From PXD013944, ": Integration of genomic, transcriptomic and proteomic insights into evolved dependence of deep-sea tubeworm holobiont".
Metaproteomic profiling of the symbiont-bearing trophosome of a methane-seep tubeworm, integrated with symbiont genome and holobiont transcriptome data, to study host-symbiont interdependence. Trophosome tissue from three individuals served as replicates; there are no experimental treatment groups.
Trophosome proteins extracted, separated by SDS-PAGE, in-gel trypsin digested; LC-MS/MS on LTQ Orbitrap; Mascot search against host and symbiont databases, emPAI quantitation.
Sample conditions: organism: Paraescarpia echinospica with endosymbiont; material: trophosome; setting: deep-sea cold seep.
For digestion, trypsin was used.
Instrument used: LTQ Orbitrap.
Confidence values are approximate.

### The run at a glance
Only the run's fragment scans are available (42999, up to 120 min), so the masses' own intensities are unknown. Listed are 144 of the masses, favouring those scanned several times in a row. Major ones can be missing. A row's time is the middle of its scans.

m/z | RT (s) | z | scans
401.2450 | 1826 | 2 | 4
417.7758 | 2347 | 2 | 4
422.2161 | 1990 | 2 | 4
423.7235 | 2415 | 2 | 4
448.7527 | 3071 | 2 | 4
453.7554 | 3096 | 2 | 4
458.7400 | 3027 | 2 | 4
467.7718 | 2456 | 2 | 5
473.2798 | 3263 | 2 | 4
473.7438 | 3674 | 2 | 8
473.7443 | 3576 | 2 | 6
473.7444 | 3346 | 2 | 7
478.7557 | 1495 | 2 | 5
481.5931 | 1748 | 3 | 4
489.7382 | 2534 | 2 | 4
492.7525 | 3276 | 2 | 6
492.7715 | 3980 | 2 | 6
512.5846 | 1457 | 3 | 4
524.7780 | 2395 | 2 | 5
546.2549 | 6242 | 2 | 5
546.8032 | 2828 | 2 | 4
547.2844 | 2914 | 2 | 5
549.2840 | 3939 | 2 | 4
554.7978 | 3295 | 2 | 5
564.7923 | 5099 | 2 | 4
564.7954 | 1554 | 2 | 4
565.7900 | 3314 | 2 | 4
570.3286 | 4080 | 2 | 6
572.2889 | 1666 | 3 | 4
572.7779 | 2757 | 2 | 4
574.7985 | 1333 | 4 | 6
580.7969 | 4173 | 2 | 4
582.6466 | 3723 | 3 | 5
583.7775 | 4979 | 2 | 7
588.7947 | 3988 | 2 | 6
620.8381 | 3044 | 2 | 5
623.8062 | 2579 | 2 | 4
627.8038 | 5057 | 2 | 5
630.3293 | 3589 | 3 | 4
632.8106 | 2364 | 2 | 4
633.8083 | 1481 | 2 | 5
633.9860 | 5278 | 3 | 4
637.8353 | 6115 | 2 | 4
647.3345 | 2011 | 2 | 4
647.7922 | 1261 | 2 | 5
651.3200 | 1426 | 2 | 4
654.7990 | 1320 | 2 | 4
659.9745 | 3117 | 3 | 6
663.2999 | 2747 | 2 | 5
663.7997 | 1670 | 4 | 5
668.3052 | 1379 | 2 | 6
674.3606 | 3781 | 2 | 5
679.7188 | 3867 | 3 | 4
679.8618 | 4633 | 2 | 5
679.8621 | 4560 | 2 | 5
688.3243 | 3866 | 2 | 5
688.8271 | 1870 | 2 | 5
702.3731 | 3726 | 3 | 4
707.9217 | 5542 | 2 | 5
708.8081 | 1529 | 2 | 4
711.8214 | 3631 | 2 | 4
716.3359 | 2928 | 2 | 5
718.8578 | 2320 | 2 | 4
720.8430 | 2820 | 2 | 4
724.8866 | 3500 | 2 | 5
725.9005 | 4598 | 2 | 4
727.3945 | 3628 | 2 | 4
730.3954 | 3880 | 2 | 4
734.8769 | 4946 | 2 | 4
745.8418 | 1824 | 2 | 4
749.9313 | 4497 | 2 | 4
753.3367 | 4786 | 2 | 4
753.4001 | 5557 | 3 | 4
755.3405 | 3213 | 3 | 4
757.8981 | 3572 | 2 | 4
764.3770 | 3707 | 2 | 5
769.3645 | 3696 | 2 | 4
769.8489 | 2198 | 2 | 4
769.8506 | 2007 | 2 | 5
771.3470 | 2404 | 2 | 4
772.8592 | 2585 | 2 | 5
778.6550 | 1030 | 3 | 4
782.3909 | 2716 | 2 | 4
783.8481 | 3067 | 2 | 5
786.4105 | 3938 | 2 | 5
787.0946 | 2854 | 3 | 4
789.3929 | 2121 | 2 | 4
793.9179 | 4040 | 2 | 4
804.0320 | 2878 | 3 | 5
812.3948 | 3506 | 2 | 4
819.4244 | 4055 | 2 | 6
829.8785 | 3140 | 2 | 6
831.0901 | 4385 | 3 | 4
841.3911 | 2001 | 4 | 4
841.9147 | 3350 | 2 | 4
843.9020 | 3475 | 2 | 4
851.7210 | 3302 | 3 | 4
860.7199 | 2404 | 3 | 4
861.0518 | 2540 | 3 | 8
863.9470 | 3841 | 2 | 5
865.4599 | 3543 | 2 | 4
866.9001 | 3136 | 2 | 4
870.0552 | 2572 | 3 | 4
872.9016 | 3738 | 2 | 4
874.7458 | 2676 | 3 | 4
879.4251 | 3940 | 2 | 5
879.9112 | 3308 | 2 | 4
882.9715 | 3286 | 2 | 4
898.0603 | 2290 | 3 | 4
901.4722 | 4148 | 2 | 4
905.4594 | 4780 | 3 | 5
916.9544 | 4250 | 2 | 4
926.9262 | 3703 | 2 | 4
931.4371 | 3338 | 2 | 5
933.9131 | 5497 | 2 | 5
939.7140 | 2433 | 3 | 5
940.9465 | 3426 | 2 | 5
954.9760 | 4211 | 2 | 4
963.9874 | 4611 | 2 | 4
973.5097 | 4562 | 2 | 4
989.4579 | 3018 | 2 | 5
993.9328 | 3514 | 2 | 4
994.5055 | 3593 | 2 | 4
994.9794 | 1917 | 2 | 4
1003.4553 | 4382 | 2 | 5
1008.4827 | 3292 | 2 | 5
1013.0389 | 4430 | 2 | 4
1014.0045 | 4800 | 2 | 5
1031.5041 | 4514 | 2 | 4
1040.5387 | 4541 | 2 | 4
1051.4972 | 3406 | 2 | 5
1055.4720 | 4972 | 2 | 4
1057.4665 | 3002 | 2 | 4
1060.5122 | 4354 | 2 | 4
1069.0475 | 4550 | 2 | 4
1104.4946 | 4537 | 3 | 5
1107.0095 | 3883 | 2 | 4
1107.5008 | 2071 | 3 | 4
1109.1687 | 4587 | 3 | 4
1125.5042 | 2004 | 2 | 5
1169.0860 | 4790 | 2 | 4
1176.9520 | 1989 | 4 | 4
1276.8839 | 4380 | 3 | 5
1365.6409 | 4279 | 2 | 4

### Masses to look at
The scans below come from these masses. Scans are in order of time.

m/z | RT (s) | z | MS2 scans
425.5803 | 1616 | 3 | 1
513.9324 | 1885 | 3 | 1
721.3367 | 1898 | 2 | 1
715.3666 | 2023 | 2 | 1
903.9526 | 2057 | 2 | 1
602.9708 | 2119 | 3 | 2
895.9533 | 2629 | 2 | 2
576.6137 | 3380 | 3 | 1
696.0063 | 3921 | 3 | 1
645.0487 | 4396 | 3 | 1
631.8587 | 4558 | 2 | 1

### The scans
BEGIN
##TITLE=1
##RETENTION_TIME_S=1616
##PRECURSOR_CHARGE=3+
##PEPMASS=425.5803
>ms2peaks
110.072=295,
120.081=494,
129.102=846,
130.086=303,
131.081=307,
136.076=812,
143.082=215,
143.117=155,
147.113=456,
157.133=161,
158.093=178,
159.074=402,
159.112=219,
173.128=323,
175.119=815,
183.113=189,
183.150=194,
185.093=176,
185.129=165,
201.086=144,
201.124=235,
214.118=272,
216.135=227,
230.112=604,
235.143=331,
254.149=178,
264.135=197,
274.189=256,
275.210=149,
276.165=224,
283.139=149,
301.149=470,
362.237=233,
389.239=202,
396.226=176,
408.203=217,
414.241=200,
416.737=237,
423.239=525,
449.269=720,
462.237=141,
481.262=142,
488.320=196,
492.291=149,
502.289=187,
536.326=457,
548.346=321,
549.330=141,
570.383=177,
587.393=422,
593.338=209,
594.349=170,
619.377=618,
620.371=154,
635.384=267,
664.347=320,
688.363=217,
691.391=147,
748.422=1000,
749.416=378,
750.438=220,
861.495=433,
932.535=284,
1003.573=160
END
Proposed peptide: LSAAAIEAVSSKK, probability 99%
Assigned peaks: y1-H2O = 129.10 | y1-NH3 = 130.09 | y1 = 147.11 | a2 = 173.13 | b2-H2O = 183.11 | b2 = 201.12 | internal-AAA = 214.12 | y4-H2O 2+ = 216.14 | internal-SAA = 230.11 | b3-H2O = 254.15 | y2 = 275.21 | internal-SAAA = 301.15 | y3 = 362.24 | b5-H2O = 396.23 | b5 = 414.24 | y4 = 449.27 | y10 2+ = 502.29 | y5 = 548.35 | y6 = 619.38 | y7 = 748.42 | y8 = 861.50 | y9 = 932.54 | y10 = 1003.57

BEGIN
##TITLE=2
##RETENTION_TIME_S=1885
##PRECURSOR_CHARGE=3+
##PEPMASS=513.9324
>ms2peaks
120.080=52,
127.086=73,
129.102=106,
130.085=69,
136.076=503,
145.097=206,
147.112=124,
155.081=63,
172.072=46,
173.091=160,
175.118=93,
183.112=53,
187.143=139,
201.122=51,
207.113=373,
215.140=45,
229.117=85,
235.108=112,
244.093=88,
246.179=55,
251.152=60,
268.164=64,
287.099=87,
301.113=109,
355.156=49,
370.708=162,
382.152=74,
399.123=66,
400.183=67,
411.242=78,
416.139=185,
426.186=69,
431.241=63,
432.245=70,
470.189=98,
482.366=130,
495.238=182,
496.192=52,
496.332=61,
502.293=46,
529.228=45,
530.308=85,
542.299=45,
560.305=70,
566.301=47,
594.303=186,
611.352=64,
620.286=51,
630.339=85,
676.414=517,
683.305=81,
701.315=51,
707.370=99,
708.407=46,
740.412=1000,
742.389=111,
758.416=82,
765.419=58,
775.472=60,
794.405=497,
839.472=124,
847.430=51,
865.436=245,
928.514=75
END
Proposed peptide: ATLDGNEVPM[Oxidation]HLVK, probability 85%
Assigned peaks: y1-H2O = 129.10 | y1-NH3 = 130.09 | a2 = 145.10 | y1 = 147.11 | b2-H2O = 155.08 | b2 = 173.09 | y2 = 246.18 | b3-H2O = 268.16 | internal-DGN = 287.10 | internal-GNE = 301.11 | y6 2+ = 370.71 | internal-PM[Oxidation]H = 382.15 | internal-LDGN = 400.18 | internal-DGNE = 416.14 | internal-PM[Oxidation]HL = 495.24 | y4 = 496.33 | internal-PM[Oxidation]HLV = 594.30 | y6-CH4SO = 676.41 | b7-H2O = 683.31 | b7 = 701.32 | y6 = 740.41 | y7 = 839.47

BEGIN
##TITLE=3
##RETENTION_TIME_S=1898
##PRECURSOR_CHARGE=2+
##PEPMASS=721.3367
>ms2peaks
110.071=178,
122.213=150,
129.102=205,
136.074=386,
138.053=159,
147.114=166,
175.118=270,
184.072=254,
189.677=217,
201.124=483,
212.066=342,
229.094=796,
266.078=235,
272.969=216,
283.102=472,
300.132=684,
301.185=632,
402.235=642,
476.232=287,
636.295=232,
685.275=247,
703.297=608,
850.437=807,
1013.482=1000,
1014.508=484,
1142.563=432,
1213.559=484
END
Proposed peptide: NNAEYGEYVTGPK, probability 99%
Assigned peaks: y1-H2O = 129.10 | immonium Y = 136.07 | y1 = 147.11 | internal-VT = 201.12 | b2-NH3 = 212.07 | b2 = 229.09 | b3-NH3 = 283.10 | b3 = 300.13 | y3 = 301.19 | y4 = 402.24 | y8 = 850.44 | y9 = 1013.48 | y11 = 1213.56

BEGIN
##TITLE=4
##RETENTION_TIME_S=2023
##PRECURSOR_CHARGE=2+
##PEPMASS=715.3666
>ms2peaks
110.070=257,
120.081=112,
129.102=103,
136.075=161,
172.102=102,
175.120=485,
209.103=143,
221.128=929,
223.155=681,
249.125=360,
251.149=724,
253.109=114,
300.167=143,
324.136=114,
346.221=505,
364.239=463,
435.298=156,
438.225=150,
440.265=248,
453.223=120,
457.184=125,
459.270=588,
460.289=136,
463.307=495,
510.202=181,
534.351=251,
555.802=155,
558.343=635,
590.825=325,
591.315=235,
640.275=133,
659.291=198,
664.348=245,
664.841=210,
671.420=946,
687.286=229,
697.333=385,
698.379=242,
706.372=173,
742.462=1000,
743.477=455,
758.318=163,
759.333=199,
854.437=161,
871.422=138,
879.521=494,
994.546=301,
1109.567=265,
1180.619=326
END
Proposed peptide: TFADDHAIVGGVAR with an M+1 precursor, probability 99%
Assigned peaks: immonium H = 110.07 | immonium F = 120.08 | y1 = 175.12 | internal-HA = 209.10 | a2 = 221.13 | b2 = 249.13 | y9 2+ = 440.27 | y5 = 459.27 | y6 = 558.34 | y13 2+ = 664.35 | y7 = 671.42 | b6 = 687.29 | y8 = 742.46 | b7 = 758.32 | y9 = 879.52 | y10 = 994.55 | y11 = 1109.57 | y12 = 1180.62

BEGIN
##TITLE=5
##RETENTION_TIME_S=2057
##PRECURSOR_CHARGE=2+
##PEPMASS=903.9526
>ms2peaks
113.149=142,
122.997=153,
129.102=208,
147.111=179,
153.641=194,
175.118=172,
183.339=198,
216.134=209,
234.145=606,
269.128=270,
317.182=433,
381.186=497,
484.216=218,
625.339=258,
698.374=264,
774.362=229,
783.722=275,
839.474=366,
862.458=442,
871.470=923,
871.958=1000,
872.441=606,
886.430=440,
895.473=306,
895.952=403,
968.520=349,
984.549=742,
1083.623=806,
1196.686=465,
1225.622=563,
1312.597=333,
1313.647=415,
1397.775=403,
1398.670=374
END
Proposed peptide: ERIPETLEQESIM[Oxidation]SK with an M+1 precursor, probability 99%
Assigned peaks: y1 = 147.11 | y2-H2O = 216.13 | y2 = 234.15 | b2-NH3 = 269.13 | y3 = 381.19 | b5 = 625.34 | b7 = 839.47 | b8 = 968.52 | b10 = 1225.62

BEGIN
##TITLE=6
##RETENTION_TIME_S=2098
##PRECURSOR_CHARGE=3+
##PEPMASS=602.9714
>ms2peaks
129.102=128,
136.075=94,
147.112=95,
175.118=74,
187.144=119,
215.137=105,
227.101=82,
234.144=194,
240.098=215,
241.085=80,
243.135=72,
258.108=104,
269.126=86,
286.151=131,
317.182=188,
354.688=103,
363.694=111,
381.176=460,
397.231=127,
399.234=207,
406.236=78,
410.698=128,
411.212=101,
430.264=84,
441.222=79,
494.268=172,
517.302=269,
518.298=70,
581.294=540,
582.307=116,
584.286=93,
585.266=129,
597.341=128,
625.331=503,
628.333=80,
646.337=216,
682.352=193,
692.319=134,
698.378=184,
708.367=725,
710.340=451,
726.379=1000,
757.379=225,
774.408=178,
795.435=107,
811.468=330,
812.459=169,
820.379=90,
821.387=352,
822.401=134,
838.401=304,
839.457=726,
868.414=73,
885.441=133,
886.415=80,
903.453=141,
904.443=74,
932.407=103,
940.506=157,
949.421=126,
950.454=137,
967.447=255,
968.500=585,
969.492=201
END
Proposed peptide: ERIPETLEQESIM[Oxidation]SK with an M+1 precursor, probability 99%
Assigned peaks: y1-H2O = 129.10 | y1 = 147.11 | internal-TL-CO = 187.14 | internal-TL = 215.14 | internal-PE = 227.10 | y2 = 234.14 | internal-EQ-H2O = 240.10 | internal-LE = 243.14 | internal-EQ = 258.11 | b2-NH3 = 269.13 | b2 = 286.15 | y3-CH4SO = 317.18 | b6-H2O 2+ = 354.69 | b6 2+ = 363.69 | y3 = 381.18 | b3 = 399.23 | y7-H2O 2+ = 410.70 | y4-CH4SO = 430.26 | y4 = 494.27 | y5-CH4SO = 517.30 | y5 = 581.29 | b5 = 625.33 | y6-CH4SO = 646.34 | y6-H2O = 692.32 | b6-H2O = 708.37 | y6 = 710.34 | b6 = 726.38 | a7 = 811.47 | y7-H2O = 820.38 | y7-NH3 = 821.39 | y7 = 838.40 | b7 = 839.46 | precursor 2+ = 903.45 | a8 = 940.51 | y8-H2O = 949.42 | y8 = 967.45 | b8 = 968.50

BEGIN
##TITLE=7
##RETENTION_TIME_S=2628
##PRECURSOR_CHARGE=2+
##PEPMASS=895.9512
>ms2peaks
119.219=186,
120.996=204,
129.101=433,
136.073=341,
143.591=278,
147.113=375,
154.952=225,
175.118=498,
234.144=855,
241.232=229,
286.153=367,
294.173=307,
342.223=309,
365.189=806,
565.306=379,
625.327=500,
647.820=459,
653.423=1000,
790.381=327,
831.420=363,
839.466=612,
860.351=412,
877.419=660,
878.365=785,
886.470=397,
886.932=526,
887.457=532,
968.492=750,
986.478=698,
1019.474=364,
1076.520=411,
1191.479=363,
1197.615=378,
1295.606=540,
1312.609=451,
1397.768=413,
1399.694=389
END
Proposed peptide: ERIPETLEQESIMSK with an M+1 precursor, probability 95%
Assigned peaks: y1-H2O = 129.10 | y1 = 147.11 | y2 = 234.14 | b2 = 286.15 | y3 = 365.19 | y5 = 565.31 | b5 = 625.33 | y11 2+ = 647.82 | b7 = 839.47 | precursor-H2O 2+ = 886.47 | precursor-NH3 2+ = 886.93 | b8 = 968.49 | b11-NH3 = 1295.61

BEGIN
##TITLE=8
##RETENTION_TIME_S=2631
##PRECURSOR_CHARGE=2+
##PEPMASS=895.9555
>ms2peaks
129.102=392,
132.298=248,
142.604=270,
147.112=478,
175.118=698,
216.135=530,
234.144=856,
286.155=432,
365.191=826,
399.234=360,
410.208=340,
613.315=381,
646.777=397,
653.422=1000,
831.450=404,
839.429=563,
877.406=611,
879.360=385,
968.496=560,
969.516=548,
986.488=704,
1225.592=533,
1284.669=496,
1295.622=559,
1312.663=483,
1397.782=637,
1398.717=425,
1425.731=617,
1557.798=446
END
Proposed peptide: ERIPETLEQESIMSK with an M+1 precursor, probability 99%
Assigned peaks: y1-H2O = 129.10 | y1 = 147.11 | y2-H2O = 216.14 | y2 = 234.14 | b2 = 286.16 | y3 = 365.19 | b3 = 399.23 | b10 2+ = 613.32 | b8 = 968.50 | b10 = 1225.59 | b11-NH3 = 1295.62 | b11 = 1312.66 | b12 = 1425.73

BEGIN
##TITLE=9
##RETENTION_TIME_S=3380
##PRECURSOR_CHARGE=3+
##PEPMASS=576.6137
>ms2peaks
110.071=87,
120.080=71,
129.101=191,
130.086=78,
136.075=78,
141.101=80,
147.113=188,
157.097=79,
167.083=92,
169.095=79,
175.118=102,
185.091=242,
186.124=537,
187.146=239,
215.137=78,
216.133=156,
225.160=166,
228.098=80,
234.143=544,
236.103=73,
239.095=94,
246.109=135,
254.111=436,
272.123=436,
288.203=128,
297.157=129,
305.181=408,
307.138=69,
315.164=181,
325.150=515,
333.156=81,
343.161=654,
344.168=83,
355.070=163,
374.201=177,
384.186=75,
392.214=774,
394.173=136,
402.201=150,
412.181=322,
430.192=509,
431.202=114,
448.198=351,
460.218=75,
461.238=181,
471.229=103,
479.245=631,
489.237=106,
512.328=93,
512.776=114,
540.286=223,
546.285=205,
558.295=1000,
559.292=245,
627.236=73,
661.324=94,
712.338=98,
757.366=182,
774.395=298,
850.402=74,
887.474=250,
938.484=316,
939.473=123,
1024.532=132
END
Proposed peptide: NVSDDTAHIIDEEIR with an M+1 precursor, probability 95%
Assigned peaks: immonium H = 110.07 | y1 = 175.12 | a2 = 186.12 | y2 = 288.20 | y8 2+ = 512.78 | y4 = 546.29 | y5 = 661.32 | y13 2+ = 757.37 | y6 = 774.40 | y7 = 887.47 | y8 = 1024.53

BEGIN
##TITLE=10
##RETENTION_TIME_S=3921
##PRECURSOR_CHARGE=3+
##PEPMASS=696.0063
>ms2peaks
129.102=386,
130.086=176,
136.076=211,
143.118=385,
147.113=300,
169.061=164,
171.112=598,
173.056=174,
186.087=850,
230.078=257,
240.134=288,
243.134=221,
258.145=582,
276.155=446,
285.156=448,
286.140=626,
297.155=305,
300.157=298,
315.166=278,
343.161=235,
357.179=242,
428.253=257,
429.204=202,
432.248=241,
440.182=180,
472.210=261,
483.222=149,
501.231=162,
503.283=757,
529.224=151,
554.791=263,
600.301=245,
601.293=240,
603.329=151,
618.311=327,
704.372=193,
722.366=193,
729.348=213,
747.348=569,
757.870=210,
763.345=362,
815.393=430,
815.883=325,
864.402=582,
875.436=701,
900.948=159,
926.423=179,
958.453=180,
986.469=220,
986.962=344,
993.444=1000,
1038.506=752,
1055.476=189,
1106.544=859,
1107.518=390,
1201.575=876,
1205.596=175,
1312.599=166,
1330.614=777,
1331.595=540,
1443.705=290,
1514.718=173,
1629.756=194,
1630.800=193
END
Proposed peptide: LGDGLDALEYYKEDAGVEK with an M+1 precursor, probability 99%
Assigned peaks: y1-H2O = 129.10 | y1-NH3 = 130.09 | immonium Y = 136.08 | a2 = 143.12 | y1 = 147.11 | b2 = 171.11 | internal-GD = 173.06 | internal-GDG = 230.08 | internal-LE = 243.13 | a3 = 258.15 | y2 = 276.16 | b3 = 286.14 | internal-LDA = 300.16 | a4 = 315.17 | b4 = 343.16 | internal-GLDA = 357.18 | y4 = 432.25 | y5 = 503.28 | y6-H2O = 600.30 | y10 2+ = 601.29 | y6 = 618.31 | y12 2+ = 722.37 | y7-H2O = 729.35 | y7 = 747.35 | y13 2+ = 757.87 | y14 2+ = 815.39 | y8 = 875.44 | y18 2+ = 986.47 | y9 = 1038.51 | y10 = 1201.58 | y11-H2O = 1312.60 | y11 = 1330.61 | y12 = 1443.71 | y13 = 1514.72 | y14 = 1629.76

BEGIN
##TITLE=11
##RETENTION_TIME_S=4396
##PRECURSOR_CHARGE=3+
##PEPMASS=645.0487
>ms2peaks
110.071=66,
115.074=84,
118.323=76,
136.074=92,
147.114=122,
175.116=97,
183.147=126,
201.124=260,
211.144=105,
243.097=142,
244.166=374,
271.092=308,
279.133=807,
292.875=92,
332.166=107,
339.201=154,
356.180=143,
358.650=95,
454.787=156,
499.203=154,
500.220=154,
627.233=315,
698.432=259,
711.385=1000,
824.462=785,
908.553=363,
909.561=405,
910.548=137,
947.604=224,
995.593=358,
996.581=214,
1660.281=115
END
Proposed peptide: RLGAPSELISPLVQNLPK with an M+1 precursor, probability 90%
Assigned peaks: y1 = 147.11 | internal-IS = 201.12 | internal-PL = 211.14 | y2 = 244.17 | y8 2+ = 454.79 | y6 = 698.43 | b7 = 711.39 | b8 = 824.46 | y8 = 908.55 | y8 M+1 = 909.56 | y9 = 995.59

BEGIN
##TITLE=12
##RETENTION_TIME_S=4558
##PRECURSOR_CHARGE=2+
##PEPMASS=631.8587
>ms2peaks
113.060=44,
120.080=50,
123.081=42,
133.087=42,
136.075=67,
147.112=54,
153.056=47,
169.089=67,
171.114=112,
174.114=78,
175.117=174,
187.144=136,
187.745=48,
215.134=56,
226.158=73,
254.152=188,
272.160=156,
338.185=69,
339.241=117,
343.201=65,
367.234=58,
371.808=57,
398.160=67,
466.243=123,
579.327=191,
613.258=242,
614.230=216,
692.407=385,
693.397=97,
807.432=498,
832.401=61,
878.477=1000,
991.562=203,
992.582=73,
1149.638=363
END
Proposed peptide: IGTIADLIQYR, probability 99%
Assigned peaks: immonium Y = 136.08 | b2 = 171.11 | y1 = 175.12 | b3-H2O = 254.15 | b3 = 272.16 | y2 = 338.19 | internal-GTIA = 343.20 | b4-H2O = 367.23 | y3 = 466.24 | y4 = 579.33 | y5 = 692.41 | y6 = 807.43 | y7 = 878.48 | y8 = 991.56 | y10 = 1149.64

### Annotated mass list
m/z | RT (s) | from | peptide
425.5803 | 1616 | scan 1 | LSAAAIEAVSSKK
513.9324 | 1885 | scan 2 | ATLDGNEVPM[Oxidation]HLVK
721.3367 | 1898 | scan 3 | NNAEYGEYVTGPK
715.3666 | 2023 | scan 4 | TFADDHAIVGGVAR with an M+1 precursor
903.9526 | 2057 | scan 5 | ERIPETLEQESIM[Oxidation]SK with an M+1 precursor
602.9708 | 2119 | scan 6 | ERIPETLEQESIM[Oxidation]SK with an M+1 precursor
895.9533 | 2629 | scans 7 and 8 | ERIPETLEQESIMSK with an M+1 precursor
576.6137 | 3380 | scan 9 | NVSDDTAHIIDEEIR with an M+1 precursor
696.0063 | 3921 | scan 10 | LGDGLDALEYYKEDAGVEK with an M+1 precursor
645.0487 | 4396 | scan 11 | RLGAPSELISPLVQNLPK with an M+1 precursor
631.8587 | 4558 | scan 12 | IGTIADLIQYR